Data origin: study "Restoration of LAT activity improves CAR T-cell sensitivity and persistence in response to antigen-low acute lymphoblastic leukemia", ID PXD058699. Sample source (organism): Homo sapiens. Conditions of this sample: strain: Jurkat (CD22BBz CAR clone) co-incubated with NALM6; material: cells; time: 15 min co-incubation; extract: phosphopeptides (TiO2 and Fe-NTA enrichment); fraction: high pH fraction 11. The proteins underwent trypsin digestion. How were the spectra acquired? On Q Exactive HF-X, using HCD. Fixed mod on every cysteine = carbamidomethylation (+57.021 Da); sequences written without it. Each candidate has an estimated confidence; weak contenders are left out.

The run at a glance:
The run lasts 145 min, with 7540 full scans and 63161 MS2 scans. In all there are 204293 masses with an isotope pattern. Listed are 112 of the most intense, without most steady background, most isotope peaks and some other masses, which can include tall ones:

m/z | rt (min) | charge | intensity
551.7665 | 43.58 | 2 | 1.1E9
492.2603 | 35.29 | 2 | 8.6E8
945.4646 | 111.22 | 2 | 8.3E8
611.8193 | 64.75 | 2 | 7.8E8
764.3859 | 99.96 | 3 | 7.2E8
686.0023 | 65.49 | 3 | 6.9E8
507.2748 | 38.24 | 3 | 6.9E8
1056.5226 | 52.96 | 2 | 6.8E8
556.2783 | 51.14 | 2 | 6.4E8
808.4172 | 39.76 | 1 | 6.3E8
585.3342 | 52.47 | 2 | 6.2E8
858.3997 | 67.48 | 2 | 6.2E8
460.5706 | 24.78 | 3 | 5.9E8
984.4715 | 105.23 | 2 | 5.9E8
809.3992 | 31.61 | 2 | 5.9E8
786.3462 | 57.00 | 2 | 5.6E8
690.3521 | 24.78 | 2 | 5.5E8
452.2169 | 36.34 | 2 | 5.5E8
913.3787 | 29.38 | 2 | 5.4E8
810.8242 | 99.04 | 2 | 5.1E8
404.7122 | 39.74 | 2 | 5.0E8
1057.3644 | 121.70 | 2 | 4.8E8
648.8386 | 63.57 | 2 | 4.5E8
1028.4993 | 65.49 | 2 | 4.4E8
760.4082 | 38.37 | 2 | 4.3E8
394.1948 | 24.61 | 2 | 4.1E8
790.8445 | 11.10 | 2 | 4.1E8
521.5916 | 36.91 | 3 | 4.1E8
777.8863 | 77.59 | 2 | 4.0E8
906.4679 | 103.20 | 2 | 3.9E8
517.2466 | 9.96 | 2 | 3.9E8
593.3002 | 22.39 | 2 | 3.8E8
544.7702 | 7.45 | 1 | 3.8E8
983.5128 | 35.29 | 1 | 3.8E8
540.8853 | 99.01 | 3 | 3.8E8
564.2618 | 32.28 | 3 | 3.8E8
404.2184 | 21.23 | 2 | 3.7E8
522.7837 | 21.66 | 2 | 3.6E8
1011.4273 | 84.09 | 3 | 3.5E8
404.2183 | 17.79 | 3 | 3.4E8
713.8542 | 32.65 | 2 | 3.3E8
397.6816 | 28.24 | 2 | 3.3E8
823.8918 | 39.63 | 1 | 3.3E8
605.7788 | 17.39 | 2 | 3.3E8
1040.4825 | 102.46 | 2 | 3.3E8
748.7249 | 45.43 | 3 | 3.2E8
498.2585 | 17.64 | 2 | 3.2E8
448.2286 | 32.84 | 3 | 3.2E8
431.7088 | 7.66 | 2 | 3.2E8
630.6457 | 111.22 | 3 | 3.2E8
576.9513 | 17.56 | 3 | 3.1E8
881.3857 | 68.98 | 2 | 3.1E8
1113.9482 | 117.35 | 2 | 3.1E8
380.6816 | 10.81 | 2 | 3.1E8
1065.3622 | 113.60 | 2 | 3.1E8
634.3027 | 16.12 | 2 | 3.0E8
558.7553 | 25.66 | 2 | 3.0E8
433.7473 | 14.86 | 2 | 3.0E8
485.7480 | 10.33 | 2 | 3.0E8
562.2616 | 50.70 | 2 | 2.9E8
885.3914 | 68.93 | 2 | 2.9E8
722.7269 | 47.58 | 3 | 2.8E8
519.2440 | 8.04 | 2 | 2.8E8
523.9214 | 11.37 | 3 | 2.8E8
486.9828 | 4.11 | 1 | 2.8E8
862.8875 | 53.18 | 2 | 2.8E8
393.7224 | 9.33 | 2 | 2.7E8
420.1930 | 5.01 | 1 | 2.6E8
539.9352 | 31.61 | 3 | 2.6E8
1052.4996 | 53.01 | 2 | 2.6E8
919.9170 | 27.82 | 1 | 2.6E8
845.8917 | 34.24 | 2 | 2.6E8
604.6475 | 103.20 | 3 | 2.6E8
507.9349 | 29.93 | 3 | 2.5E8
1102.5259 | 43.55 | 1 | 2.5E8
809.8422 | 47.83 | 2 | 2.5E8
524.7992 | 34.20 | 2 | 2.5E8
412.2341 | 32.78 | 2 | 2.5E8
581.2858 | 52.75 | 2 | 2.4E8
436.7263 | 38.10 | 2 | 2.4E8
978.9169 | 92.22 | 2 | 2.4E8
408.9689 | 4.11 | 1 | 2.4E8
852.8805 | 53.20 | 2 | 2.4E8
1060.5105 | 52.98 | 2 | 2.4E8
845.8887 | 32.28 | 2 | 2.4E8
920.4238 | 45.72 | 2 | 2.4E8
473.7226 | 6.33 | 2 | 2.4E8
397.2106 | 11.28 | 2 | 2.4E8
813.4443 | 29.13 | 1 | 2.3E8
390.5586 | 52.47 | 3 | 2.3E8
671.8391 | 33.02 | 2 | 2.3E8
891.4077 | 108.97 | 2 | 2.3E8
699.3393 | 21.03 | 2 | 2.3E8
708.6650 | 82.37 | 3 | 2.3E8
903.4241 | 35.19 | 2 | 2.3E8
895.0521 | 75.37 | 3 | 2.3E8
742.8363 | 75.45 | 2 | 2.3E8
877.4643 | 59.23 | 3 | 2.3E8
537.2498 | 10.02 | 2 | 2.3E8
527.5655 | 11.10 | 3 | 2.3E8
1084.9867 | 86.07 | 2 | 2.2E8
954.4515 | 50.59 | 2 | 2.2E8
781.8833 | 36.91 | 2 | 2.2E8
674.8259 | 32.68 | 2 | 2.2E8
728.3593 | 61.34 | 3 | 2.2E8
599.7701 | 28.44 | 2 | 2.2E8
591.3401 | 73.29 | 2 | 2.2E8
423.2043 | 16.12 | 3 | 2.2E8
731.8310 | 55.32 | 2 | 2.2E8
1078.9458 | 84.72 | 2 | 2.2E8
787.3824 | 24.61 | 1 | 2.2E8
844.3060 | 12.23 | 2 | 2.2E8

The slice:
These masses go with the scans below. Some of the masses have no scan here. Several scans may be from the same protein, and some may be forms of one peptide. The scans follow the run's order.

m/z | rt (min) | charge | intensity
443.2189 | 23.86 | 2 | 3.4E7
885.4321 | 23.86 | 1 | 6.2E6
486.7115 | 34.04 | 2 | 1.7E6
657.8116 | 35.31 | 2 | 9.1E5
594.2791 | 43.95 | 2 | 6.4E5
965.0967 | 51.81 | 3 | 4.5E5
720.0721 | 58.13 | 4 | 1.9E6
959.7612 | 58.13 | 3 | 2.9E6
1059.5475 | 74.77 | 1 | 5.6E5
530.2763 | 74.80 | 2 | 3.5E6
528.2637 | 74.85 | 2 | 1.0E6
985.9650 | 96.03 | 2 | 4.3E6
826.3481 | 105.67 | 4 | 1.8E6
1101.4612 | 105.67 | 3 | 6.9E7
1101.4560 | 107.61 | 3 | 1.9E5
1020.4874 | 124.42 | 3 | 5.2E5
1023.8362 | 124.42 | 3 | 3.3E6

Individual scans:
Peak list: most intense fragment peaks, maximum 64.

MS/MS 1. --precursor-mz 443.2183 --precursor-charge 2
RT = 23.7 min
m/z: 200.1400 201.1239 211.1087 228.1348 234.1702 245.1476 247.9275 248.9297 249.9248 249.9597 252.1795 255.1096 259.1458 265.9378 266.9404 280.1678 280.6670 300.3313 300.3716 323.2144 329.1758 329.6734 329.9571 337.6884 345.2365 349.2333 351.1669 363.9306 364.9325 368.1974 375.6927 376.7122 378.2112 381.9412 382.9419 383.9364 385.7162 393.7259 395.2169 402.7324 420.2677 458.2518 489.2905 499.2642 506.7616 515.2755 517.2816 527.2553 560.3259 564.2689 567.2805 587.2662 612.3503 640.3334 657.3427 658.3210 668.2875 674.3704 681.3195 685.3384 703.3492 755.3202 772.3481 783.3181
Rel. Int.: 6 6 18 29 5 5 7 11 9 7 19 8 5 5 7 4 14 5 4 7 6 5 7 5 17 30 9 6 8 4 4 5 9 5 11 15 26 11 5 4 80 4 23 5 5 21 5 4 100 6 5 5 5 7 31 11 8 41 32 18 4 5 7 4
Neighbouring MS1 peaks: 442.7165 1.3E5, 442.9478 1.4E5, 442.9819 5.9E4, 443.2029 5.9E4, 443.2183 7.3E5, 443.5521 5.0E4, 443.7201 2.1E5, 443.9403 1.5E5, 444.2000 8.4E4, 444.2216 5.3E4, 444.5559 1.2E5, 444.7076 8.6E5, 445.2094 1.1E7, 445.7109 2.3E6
Annotated peaks: 560.3259 -> y6-98 | 420.2677 -> y4 | 674.3704 -> y7-98 | 228.1348 -> b2 | 489.2905 -> y5-98 | 252.1795 -> y2 | 211.1087 -> b2-17 | 280.6670 -> y6-98^2 | 323.2144 -> y3 | 772.3481 -> y7 | 200.1400 -> a2 | 755.3202 -> y7-17 | 587.2662 -> y5 | 337.6884 -> y7-98^2 | 245.1476 -> y5-98^2 | 368.1974 -> b4-98
Proposed peptide: LNAS[+79.9663]PAAR[+6.0201]
How sure: very high, 99%
Protein: Transcription factor 20 (TCF20, Q9UGU0)

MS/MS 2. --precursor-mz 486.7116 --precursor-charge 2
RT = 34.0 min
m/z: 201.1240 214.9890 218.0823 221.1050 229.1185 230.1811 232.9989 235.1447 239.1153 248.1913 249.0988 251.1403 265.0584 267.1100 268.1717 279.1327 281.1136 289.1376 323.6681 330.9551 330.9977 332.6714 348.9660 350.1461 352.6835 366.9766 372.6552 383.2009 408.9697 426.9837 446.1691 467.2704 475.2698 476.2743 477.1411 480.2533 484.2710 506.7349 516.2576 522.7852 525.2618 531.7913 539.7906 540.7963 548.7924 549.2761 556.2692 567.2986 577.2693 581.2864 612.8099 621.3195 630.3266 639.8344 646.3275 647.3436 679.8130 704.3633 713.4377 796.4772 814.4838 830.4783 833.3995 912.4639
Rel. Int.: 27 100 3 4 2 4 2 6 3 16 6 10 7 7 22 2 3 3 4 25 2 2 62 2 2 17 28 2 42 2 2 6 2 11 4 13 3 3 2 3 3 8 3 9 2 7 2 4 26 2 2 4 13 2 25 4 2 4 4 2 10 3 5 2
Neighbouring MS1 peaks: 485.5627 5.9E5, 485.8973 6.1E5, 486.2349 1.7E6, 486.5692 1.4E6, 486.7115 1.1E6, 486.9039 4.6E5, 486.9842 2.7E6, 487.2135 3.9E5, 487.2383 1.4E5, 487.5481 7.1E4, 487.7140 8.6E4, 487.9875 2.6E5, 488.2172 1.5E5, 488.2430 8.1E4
Annotated peaks: 372.6552 -> y6^2 | 201.1240 -> a2 | 646.3275 -> y6-98 | 268.1717 -> y2 | 480.2533 -> y4 | 549.2761 -> y5-98 | 323.6681 -> y6-98^2 | 477.1411 -> int PS[+79.9663]PD | 383.2009 -> y3 | 229.1185 -> b2
Proposed peptide: DLPS[+79.9663]PDSR[+6.0201]
How sure: very high, 99%
Protein: Transcription factor 20 (TCF20, Q9UGU0)

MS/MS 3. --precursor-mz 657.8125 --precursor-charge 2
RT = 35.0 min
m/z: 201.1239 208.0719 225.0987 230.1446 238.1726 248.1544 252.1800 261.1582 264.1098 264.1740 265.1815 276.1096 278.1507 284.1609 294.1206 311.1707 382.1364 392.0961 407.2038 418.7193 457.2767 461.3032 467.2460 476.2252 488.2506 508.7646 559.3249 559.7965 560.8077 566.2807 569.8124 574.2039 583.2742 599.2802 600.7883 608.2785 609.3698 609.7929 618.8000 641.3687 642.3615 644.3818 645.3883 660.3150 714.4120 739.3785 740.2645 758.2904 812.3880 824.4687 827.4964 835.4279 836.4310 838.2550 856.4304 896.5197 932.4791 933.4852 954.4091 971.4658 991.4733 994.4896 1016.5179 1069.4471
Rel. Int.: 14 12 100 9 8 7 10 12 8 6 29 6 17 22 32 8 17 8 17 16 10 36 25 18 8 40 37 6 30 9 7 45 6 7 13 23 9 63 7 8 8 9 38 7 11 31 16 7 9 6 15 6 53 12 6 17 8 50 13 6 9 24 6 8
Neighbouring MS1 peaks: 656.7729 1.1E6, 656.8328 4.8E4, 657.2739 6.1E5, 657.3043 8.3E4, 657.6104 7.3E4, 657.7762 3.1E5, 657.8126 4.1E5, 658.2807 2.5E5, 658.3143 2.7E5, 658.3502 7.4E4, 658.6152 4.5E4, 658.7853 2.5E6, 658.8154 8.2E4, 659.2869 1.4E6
Annotated peaks: 836.4310 -> y8 | 933.4852 -> y9 | 508.7646 -> y10-98^2 | 739.3785 -> y7 | 467.2460 -> y9^2 | 284.1609 -> b3-98 | 382.1364 -> b3 | 418.7193 -> y8^2 | 201.1239 -> b2 | 238.1726 -> y2 | 1016.5179 -> y10-98
Proposed peptide: SLT[+79.9663]PPPSSTESK[+4.0251]
How sure: moderate, 75%
Protein: Transcription factor 20 (TCF20, Q9UGU0), if the peptide is right

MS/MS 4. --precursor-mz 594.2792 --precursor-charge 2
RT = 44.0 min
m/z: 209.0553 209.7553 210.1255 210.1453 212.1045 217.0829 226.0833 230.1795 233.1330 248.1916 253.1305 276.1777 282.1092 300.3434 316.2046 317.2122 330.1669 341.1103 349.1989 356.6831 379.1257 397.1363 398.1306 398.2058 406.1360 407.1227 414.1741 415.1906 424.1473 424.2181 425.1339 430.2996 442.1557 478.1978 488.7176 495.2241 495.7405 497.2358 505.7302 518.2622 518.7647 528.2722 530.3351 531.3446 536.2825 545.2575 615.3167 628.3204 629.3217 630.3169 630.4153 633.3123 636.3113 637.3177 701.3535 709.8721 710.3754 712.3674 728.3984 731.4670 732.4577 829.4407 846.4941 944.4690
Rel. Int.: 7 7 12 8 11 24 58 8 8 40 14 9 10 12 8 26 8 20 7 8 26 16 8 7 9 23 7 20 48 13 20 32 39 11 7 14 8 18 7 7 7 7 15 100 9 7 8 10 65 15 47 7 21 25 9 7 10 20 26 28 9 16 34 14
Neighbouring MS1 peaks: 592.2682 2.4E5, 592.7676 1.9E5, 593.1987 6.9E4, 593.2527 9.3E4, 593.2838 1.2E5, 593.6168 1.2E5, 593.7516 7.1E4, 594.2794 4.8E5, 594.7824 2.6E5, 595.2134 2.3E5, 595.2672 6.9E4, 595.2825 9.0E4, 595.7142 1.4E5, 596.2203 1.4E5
Annotated peaks: 531.3446 -> y5-98 | 629.3217 -> y5 | 226.0833 -> b2-18 | 630.4153 -> y6-98 | 248.1916 -> y2 | 442.1557 -> b4-18 | 846.4941 -> y8-98 | 430.2996 -> y4-98 | 731.4670 -> y7-98 | 317.2122 -> y3-98 | 728.3984 -> y6 | 217.0829 -> int DT | 415.1906 -> y3 | 341.1103 -> b3-18 | 829.4407 -> y7 | 944.4690 -> y8 | 710.3754 -> y6-18 | 230.1795 -> y2-18 | 528.2722 -> y4
Proposed peptide: ENDTVTIS[+79.9663]PK[+4.0251]
How sure: very high, 99%
Protein: Transcription factor 20 (TCF20, Q9UGU0)

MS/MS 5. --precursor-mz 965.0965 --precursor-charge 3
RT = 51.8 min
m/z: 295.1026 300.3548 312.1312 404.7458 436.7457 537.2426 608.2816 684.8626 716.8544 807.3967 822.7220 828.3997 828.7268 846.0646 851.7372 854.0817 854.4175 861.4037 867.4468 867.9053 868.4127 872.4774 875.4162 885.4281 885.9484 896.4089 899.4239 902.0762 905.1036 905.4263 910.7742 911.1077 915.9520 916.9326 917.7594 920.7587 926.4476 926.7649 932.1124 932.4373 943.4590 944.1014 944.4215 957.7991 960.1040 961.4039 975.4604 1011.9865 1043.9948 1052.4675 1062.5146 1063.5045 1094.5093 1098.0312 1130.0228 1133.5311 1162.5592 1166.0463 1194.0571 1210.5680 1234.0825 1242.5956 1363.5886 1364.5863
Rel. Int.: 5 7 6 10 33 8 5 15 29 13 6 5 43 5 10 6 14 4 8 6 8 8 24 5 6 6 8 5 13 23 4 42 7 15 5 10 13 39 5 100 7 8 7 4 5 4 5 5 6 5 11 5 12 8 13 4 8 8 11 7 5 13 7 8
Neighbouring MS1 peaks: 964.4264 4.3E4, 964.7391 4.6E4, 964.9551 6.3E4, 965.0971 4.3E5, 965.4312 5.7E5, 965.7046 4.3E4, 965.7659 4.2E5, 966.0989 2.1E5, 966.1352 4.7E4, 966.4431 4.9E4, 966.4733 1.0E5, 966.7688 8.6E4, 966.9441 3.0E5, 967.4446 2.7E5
Annotated peaks: 932.4373 -> prec-98^3 | 436.7457 -> y7^2 | 716.8544 -> y12^2 | 1242.5956 -> y23^2 | 1130.0228 -> y20^2 | 1094.5093 -> y19^2 | 1194.0571 -> y22^2 | 1062.5146 -> y19-64^2 | 404.7458 -> y7-64^2 | 872.4774 -> y7 | 1098.0312 -> y20-64^2 | 537.2426 -> b7-98 | 1364.5863 -> b15-98 M+1 | 943.4590 -> y17-64^2 | 1363.5886 -> b15-98 | 312.1312 -> b4-98 | 1043.9948 -> y18^2 | 1011.9865 -> y18-64^2 | 1234.0825 -> y23-17^2 | 975.4604 -> y17^2 | 608.2816 -> b8-98 | 961.4039 -> b11-98
Proposed peptide: GNAS[+79.9663]PGAATHDSLSDYGPQDSR[+6.0201]PTPM[+15.9949]R[+6.0201]
How sure: high, 90%
Protein: Transcription factor 20 (TCF20, Q9UGU0)

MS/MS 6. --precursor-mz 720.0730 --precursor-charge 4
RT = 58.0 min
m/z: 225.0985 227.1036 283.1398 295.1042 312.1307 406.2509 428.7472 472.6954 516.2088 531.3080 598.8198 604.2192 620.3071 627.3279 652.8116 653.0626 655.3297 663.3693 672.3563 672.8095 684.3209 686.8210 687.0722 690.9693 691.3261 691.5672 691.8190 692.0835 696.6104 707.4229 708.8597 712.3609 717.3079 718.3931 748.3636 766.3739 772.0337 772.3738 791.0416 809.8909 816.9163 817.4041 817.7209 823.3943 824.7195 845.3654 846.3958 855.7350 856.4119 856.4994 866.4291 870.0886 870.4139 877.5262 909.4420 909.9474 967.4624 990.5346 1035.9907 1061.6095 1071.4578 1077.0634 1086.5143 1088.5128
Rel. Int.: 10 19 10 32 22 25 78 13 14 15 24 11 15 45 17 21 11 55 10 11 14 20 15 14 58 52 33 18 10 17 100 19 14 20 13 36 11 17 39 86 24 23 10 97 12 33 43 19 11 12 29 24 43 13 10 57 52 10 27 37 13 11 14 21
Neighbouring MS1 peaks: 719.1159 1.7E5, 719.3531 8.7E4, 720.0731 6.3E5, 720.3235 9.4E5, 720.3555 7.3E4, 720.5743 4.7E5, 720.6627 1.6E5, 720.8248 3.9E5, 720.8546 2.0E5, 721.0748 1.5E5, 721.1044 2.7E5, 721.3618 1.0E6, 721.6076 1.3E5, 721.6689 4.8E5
Compared with scan 5, this peptide measures about 16.00 Da lighter. Moved by the same mass, divided by the ion's charge: that scan's y7^2 to 428.7472, y12^2 to 708.8597, y17^2 to 967.4624, y18^2 to 1035.9907, y19^2 to 1086.5143.
Annotated peaks: 708.8597 -> y12^2 | 823.3943 -> y23^3 | 809.8909 -> y14^2 | 428.7472 -> y7^2 | 909.9474 -> y16^2 | 967.4624 -> y17^2 | 627.3279 -> y11^2 | 791.0416 -> y22^3 | 766.3739 -> y13^2 | 866.4291 -> y15^2 | 1035.9907 -> y18^2 | 598.8198 -> y10^2 | 312.1307 -> b4-98 | 772.3738 -> y21^3 M+1 | 1086.5143 -> y19^2 | 748.3636 -> y20^3 | 772.0337 -> y21^3 | 283.1398 -> int GPQ | 225.0985 -> b3-18
Proposed peptide: GNAS[+79.9663]PGAATHDSLSDYGPQDSR[+6.0201]PTPMR[+6.0201]
How sure: very high, 98%
Protein: Transcription factor 20 (TCF20, Q9UGU0)

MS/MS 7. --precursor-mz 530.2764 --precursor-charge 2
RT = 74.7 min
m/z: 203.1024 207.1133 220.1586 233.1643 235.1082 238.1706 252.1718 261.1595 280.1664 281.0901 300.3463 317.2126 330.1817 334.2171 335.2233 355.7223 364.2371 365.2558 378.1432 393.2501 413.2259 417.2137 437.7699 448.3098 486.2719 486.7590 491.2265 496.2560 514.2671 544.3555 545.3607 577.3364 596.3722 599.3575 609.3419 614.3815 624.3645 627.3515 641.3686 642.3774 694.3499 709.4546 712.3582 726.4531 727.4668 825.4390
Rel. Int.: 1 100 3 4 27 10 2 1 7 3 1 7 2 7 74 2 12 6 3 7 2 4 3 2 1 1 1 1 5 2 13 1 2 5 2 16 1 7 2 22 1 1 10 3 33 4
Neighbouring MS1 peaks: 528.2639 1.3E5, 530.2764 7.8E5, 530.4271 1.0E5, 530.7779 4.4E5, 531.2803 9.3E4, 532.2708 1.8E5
Annotated peaks: 207.1133 -> a2 | 335.2233 -> y3 | 727.4668 -> y7-98 | 235.1082 -> b2 | 614.3815 -> y6-98 | 545.3607 -> y5 | 364.2371 -> y7-98^2 | 238.1706 -> y2 | 712.3582 -> y6 | 317.2126 -> y3-18 | 627.3515 -> b6-98 | 514.2671 -> b5-98 | 825.4390 -> y7 | 233.1643 -> int FI-28 | 417.2137 -> b4-98 | 378.1432 -> int IS[+79.9663]P | 281.0901 -> int IS[+79.9663] | 220.1586 -> y2-18 | 437.7699 -> y8-98^2 | 413.2259 -> y7^2 | 330.1817 -> b3-18 | 448.3098 -> y4 | 694.3499 -> y6-18 | 486.7590 -> y8^2 | 491.2265 -> int IS[+79.9663]PI | 261.1595 -> int FI
Proposed peptide: SFIS[+79.9663]PIPSK[+4.0251]
How sure: very high, 99%
Protein: Transcription factor 20 (TCF20, Q9UGU0)

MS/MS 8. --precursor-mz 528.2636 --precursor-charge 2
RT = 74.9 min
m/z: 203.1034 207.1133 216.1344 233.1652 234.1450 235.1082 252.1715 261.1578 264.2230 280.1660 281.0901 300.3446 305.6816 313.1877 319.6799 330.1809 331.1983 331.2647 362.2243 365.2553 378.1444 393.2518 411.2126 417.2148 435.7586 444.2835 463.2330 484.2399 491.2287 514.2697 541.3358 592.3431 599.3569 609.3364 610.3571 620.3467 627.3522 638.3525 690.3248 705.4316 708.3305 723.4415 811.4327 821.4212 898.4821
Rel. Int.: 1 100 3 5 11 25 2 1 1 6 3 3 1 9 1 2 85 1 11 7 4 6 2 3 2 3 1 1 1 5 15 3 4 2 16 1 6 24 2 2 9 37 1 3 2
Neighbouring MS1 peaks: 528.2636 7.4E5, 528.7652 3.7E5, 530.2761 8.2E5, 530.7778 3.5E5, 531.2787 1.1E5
Compared with scan 7, the neutral mass is about 4.03 Da lighter. The peaks in common include that scan's b2. Moved by the same mass: that scan's y2 to 234.1450, y3 to 331.1983, y4 to 444.2835, y5 to 541.3358, y6 to 708.3305.
Annotated peaks: 207.1133 -> a2 | 331.1983 -> y3 | 723.4415 -> y7-98 | 235.1082 -> b2 | 610.3571 -> y6-98 | 541.3358 -> y5 | 234.1450 -> y2 | 362.2243 -> y7-98^2 | 708.3305 -> y6 | 313.1877 -> y3-18 | 627.3522 -> b6-98 | 514.2697 -> b5-98 | 233.1652 -> int FI-28 | 378.1444 -> int IS[+79.9663]P | 417.2148 -> b4-98 | 281.0901 -> int IS[+79.9663] | 444.2835 -> y4 | 821.4212 -> y7 | 216.1344 -> y2-18 | 690.3248 -> y6-18 | 411.2126 -> y7^2 | 330.1809 -> b3-18 | 435.7586 -> y8-98^2 | 811.4327 -> b8-98 | 491.2287 -> int IS[+79.9663]PI | 305.6816 -> y6-98^2 | 261.1578 -> int FI
Proposed peptide: SFIS[+79.9663]PIPSK
How sure: very high, 99%
Protein: Transcription factor 20 (TCF20, Q9UGU0)

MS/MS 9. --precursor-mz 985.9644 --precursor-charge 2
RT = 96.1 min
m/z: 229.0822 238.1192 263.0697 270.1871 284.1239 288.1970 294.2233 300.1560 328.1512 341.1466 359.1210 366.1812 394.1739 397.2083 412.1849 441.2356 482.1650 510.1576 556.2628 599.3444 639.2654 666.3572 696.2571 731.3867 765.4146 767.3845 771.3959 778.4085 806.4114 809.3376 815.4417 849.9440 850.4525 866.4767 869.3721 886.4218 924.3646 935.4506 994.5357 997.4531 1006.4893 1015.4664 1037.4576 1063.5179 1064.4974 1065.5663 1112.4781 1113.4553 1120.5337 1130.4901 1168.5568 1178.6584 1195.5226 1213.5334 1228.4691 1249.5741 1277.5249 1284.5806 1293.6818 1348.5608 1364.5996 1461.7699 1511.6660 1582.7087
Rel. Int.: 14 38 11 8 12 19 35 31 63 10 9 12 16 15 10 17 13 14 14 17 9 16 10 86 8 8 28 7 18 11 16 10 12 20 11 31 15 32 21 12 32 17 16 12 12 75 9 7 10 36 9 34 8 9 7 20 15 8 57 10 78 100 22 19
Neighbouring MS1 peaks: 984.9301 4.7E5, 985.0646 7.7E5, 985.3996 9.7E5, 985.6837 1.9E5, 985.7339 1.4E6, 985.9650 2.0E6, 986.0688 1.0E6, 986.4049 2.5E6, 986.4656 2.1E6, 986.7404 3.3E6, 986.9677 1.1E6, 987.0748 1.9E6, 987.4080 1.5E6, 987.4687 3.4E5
Annotated peaks: 1461.7699 -> y13 | 731.3867 -> y13^2 | 1065.5663 -> y9 | 1293.6818 -> y11 | 294.2233 -> y2 | 1178.6584 -> y10 | 300.1560 -> int ADI | 994.5357 -> y8 | 866.4767 -> y7 | 806.4114 -> y15-18^2 | 815.4417 -> y15^2 | 666.3572 -> y5 | 397.2083 -> int PADI | 510.1576 -> b5 | 482.1650 -> a5 | 850.4525 -> y16-98^2 M+1 | 284.1239 -> int PAD | 412.1849 -> b5-98 | 341.1466 -> b4-98 | 849.9440 -> y16-98^2 | 765.4146 -> y6
Proposed peptide: SSS[+79.9663]PAPADIAQTVQEDLR[+6.0201]
How sure: high, 90%
Alternatives: S[+79.9663]SSPAPADIAQTVQEDLR[+6.0201] - very low, 5%
Protein: Ras GTPase-activating protein-binding protein 1 (G3BP1, Q13283)

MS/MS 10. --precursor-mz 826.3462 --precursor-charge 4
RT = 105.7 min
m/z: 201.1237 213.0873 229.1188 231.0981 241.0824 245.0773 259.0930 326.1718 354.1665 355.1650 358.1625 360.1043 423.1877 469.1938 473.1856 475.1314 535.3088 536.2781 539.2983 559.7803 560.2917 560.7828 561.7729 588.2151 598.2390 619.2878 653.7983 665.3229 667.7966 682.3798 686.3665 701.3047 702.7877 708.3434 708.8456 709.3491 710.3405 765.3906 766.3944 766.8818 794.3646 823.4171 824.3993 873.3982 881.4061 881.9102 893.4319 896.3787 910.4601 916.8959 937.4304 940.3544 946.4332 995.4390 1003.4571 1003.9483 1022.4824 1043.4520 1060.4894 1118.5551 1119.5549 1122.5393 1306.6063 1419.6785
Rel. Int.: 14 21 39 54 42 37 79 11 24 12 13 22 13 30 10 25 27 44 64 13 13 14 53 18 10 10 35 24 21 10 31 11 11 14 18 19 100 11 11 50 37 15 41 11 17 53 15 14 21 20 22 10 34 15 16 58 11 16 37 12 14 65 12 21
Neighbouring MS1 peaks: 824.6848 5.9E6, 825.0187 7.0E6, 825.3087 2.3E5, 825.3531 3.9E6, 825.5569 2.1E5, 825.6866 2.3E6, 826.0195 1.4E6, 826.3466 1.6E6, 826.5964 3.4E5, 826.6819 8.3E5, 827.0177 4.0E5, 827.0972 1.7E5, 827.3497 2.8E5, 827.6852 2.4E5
Annotated peaks: 536.2781 -> y4 | 794.3646 -> y6 | 665.3229 -> y5 | 916.8959 -> y15-98^2 | 1043.4520 -> b9 | 893.4319 -> y7 | 896.3787 -> b8 | 1022.4824 -> y8
Proposed peptide: YQDEVFGGFVTEPQEES[+79.9663]EEEVEEPEER[+6.0201]
How sure: high, 85%
Alternatives: YQDEVFGGFVT[+79.9663]EPQEESEEEVEEPEER[+6.0201] - very low, 5%
Protein: Ras GTPase-activating protein-binding protein 1 (G3BP1, Q13283)

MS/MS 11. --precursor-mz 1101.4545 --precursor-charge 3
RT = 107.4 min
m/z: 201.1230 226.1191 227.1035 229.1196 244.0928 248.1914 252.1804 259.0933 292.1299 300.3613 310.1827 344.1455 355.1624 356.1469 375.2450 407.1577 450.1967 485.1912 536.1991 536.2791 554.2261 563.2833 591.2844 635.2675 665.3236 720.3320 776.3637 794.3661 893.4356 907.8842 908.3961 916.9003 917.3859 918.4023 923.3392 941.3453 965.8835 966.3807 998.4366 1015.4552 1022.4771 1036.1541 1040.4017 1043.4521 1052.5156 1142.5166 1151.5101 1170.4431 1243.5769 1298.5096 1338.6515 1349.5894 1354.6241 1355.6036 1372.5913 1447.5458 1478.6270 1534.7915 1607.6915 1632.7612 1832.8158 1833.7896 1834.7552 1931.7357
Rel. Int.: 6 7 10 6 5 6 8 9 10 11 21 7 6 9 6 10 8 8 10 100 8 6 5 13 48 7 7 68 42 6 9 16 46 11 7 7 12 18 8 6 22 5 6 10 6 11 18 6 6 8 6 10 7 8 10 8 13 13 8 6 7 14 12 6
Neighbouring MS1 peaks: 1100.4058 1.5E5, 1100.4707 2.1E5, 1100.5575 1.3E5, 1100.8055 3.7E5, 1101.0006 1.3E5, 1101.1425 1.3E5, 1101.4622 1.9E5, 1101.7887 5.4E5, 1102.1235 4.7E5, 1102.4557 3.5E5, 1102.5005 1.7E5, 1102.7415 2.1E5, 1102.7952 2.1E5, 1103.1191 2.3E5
Same neutral mass as scan 10, at another charge, but 2 min later. Shared peaks include scan 10's b9, y4, y5, y6, y7 and y8.
Annotated peaks: 536.2791 -> y4 | 794.3661 -> y6 | 665.3236 -> y5 | 893.4356 -> y7 | 1022.4771 -> y8 | 310.1827 -> y2 | 1151.5101 -> y9 | 966.3807 -> y15^2 M+1 | 916.9003 -> y15-98^2 | 1478.6270 -> y12-98 | 635.2675 -> b5 | 965.8835 -> y15^2 | 1142.5166 -> b10 | 1043.4521 -> b9 | 292.1299 -> b2 | 407.1577 -> b3 | 1349.5894 -> y11-98 | 536.1991 -> b4 | 227.1035 -> int EP | 1372.5913 -> b12 | 259.0933 -> int EE | 356.1469 -> int EEP | 1607.6915 -> y13-98 | 485.1912 -> int EEPE | 1447.5458 -> y11 | 344.1455 -> int DEV | 776.3637 -> y6-18 | 226.1191 -> int PQ | 1015.4552 -> a9 | 201.1230 -> int VT | 355.1624 -> int EPQ | 229.1196 -> int EV | 1243.5769 -> b11 | 244.0928 -> int QD
Proposed peptide: YQDEVFGGFVTEPQEES[+79.9663]EEEVEEPEER[+6.0201]
How sure: very high, 99%
Protein: Ras GTPase-activating protein-binding protein 1 (G3BP1, Q13283)

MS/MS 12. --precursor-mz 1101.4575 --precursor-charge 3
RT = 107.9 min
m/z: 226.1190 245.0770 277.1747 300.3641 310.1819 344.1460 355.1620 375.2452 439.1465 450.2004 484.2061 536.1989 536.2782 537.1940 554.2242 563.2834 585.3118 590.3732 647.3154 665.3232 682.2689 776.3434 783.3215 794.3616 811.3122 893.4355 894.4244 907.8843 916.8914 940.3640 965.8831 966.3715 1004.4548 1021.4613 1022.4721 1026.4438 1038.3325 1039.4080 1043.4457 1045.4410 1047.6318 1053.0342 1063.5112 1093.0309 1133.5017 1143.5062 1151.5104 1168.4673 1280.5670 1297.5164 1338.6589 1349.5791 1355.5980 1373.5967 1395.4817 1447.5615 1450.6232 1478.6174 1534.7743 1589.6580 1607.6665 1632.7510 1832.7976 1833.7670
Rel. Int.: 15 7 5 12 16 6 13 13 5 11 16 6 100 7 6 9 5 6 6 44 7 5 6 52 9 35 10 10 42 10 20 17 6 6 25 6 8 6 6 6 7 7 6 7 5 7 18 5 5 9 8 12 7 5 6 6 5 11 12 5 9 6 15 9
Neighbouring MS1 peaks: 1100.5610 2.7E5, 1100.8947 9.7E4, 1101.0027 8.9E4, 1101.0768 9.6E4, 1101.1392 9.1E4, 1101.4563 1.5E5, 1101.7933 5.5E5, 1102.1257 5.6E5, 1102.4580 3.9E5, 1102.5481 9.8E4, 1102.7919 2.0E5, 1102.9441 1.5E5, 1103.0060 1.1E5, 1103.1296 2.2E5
Same neutral mass as scan 10, at another charge, but 2 min later. Shared peaks include that scan's b9, y4, y5, y6, y7 and y8.
Annotated peaks: 536.2782 -> y4 | 794.3616 -> y6 | 665.3232 -> y5 | 916.8914 -> y15-98^2 | 893.4355 -> y7 | 1022.4721 -> y8 | 965.8831 -> y15^2 | 1151.5104 -> y9 | 484.2061 -> int EPQE | 310.1819 -> y2 | 226.1190 -> int PQ | 1832.7976 -> y15-98 | 355.1620 -> int EPQ | 1349.5791 -> y11-98 | 1478.6174 -> y12-98 | 1607.6665 -> y13-98 | 245.0770 -> int DE | 1355.5980 -> b12-17 | 1043.4457 -> b9 | 344.1460 -> int DEV | 536.1989 -> b4 | 1004.4548 -> y8-18 | 1447.5615 -> y11 | 647.3154 -> y5-18 | 1133.5017 -> y9-18 | 1280.5670 -> y10 | 776.3434 -> y6-18
Proposed peptide: YQDEVFGGFVTEPQEES[+79.9663]EEEVEEPEER[+6.0201]
How sure: very high, 99%
Protein: Ras GTPase-activating protein-binding protein 1 (G3BP1, Q13283)

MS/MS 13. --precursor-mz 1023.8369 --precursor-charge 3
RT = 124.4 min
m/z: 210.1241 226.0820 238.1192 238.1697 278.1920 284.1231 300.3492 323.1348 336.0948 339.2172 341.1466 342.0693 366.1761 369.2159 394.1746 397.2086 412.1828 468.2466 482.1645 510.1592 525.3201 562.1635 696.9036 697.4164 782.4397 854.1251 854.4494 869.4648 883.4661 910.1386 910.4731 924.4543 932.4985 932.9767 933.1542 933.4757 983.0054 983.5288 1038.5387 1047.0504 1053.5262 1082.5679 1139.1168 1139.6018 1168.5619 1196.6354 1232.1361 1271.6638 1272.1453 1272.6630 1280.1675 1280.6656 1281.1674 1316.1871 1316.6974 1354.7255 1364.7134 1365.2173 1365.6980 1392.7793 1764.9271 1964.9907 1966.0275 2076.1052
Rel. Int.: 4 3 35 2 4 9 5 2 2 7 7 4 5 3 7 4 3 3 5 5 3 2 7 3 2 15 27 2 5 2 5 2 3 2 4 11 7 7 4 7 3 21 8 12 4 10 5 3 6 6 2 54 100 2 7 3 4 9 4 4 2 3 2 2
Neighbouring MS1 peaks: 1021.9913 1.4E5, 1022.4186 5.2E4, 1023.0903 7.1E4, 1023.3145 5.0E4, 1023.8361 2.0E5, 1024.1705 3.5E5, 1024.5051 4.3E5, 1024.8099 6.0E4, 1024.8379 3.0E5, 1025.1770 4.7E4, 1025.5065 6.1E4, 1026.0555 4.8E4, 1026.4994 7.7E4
Compared with scan 9, this peptide measures about 1098.57 Da heavier. The peaks in common include scan 9's b5. Shifted by that mass, divided by the ion's charge: that scan's y2 to 1392.7793 (y12 here), y5 to 1764.9271 (y15 here), y13^2 to 1280.6656 (y23^2 here), y15^2 to 1364.7134 (y25^2 here).
Annotated peaks: 1281.1674 -> y23^2 M+1 | 1280.6656 -> y23^2 | 1082.5679 -> y19^2 | 1196.6354 -> y21^2 | 1365.2173 -> y25^2 M+1 | 284.1231 -> int PAD | 1139.1168 -> y20^2 | 1047.0504 -> y18^2 | 339.2172 -> y3 | 341.1466 -> b4-98 | 696.9036 -> y12^2 | 983.0054 -> y17^2 | 1316.6974 -> y24^2 M+1 | 1272.1453 -> y23-17^2 | 1232.1361 -> y22^2 | 910.4731 -> y25^3 M+1 | 482.1645 -> a5 | 510.1592 -> b5 | 1364.7134 -> y25^2 | 1392.7793 -> y12 | 1038.5387 -> y18-17^2 | 397.2086 -> int PADI | 342.0693 -> b3 | 1271.6638 -> y23-18^2 | 525.3201 -> y5 | 468.2466 -> int PADIA | 412.1828 -> b5-98 | 932.4985 -> y16^2 | 869.4648 -> y8 | 1764.9271 -> y15 | 336.0948 -> int S[+79.9663]PA | 1316.1871 -> y24^2 | 910.1386 -> y25^3 | 782.4397 -> y7 | 238.1697 -> y2
Proposed peptide: SSS[+79.9663]PAPADIAQTVQEDLR[+6.0201]TFSWASVTSK[+4.0251]
How sure: low, 55%
Alternatives: S[+79.9663]SSPAPADIAQTVQEDLR[+6.0201]TFSWASVTSK[+4.0251] - very low, 25%; SS[+79.9663]SPAPADIAQTVQEDLR[+6.0201]TFSWASVTSK[+4.0251] - very low, 20%
Protein: Ras GTPase-activating protein-binding protein 1 (G3BP1, Q13283)

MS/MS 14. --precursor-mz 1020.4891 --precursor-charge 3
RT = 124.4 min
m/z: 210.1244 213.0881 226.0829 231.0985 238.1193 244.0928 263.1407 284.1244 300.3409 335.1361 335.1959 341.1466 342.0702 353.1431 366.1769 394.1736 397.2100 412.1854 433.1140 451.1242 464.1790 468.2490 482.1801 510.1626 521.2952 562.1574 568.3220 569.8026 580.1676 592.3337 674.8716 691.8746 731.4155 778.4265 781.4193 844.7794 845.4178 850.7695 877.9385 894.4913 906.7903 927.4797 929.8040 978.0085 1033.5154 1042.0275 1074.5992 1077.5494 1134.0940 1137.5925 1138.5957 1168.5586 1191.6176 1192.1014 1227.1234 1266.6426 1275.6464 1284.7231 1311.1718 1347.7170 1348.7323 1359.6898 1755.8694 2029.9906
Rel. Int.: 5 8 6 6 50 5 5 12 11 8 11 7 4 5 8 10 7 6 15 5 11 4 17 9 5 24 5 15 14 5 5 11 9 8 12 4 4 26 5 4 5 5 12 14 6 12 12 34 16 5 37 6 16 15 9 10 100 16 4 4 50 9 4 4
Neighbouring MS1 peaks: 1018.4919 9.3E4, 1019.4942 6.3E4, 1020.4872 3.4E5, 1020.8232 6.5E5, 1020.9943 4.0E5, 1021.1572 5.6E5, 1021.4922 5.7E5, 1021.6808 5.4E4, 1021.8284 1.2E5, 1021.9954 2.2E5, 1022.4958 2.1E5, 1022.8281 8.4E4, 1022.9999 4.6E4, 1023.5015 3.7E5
Compared with scan 9, this peptide measures about 1088.53 Da heavier. Recurring here: scan 9's b5. Shifted by that mass, divided by the ion's charge: scan 9's y13^2 to 1275.6464 (y23^2 here), y15^2 to 1359.6898 (y25^2 here).
Annotated peaks: 1275.6464 -> y23^2 | 1077.5494 -> y19^2 | 1134.0940 -> y20^2 | 1191.6176 -> y21^2 | 978.0085 -> y17^2 | 284.1244 -> int PAD | 1042.0275 -> y18^2 | 691.8746 -> y12^2 | 335.1959 -> y3 | 1266.6426 -> y23-18^2 | 510.1626 -> b5 | 1227.1234 -> y22^2 | 1359.6898 -> y25^2 | 397.2100 -> int PADI | 341.1466 -> b4-98 | 412.1854 -> b5-98 | 1033.5154 -> y18-17^2 | 877.9385 -> y15^2 | 927.4797 -> y16^2 | 521.2952 -> y5 | 592.3337 -> y6 | 244.0928 -> b3-98 | 468.2490 -> int PADIA | 342.0702 -> b3 | 1311.1718 -> y24^2
Proposed peptide: SSS[+79.9663]PAPADIAQTVQEDLRTFSWASVTSK
How sure: low, 60%
Alternatives: S[+79.9663]SSPAPADIAQTVQEDLRTFSWASVTSK - very low, 25%; SS[+79.9663]SPAPADIAQTVQEDLRTFSWASVTSK - very low, 15%
Protein: Ras GTPase-activating protein-binding protein 1 (G3BP1, Q13283)

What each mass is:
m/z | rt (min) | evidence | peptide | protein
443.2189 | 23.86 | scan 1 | LNAS[+79.9663]PAAR[+6.0201] | TCF20
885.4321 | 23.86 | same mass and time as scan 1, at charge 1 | LNAS[+79.9663]PAAR[+6.0201] | TCF20
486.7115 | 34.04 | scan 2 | DLPS[+79.9663]PDSR[+6.0201] | TCF20
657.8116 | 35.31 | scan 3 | SLT[+79.9663]PPPSSTESK[+4.0251] (uncertain) | TCF20, if the peptide is right
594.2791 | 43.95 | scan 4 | ENDTVTIS[+79.9663]PK[+4.0251] | TCF20
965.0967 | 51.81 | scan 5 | GNAS[+79.9663]PGAATHDSLSDYGPQDSR[+6.0201]PTPM[+15.9949]R[+6.0201] | TCF20
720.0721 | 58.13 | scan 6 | GNAS[+79.9663]PGAATHDSLSDYGPQDSR[+6.0201]PTPMR[+6.0201] | TCF20
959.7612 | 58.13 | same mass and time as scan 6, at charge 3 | GNAS[+79.9663]PGAATHDSLSDYGPQDSR[+6.0201]PTPMR[+6.0201] | TCF20
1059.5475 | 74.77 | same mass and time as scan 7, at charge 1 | SFIS[+79.9663]PIPSK[+4.0251] | TCF20
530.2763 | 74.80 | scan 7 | SFIS[+79.9663]PIPSK[+4.0251] | TCF20
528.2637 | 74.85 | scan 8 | SFIS[+79.9663]PIPSK | TCF20
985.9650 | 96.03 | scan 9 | SSS[+79.9663]PAPADIAQTVQEDLR[+6.0201] (site uncertain) | G3BP1
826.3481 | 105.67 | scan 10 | YQDEVFGGFVTEPQEES[+79.9663]EEEVEEPEER[+6.0201] (site uncertain) | G3BP1
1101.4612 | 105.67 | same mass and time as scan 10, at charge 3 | YQDEVFGGFVTEPQEES[+79.9663]EEEVEEPEER[+6.0201] (site uncertain) | G3BP1
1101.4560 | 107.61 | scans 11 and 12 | YQDEVFGGFVTEPQEES[+79.9663]EEEVEEPEER[+6.0201] | G3BP1
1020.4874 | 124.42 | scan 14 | SSS[+79.9663]PAPADIAQTVQEDLRTFSWASVTSK (site uncertain) | G3BP1
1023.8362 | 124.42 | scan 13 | SSS[+79.9663]PAPADIAQTVQEDLR[+6.0201]TFSWASVTSK[+4.0251] (site uncertain) | G3BP1

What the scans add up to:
- Scans 1, 2, 4, 5, 6, 7 and 8: 5 peptides of Transcription factor 20 (TCF20, Q9UGU0). These scans cover residues 571-578, 963-989, 1259-1267, 1319-1326 and 1515-1524 of its 1960 residues. Scan 3 may belong here too.
- Scans 9, 10, 11, 12, 13 and 14: 3 peptides of Ras GTPase-activating protein-binding protein 1 (G3BP1, Q13283). These scans cover residues 133-159 and 230-257 of its 466 residues.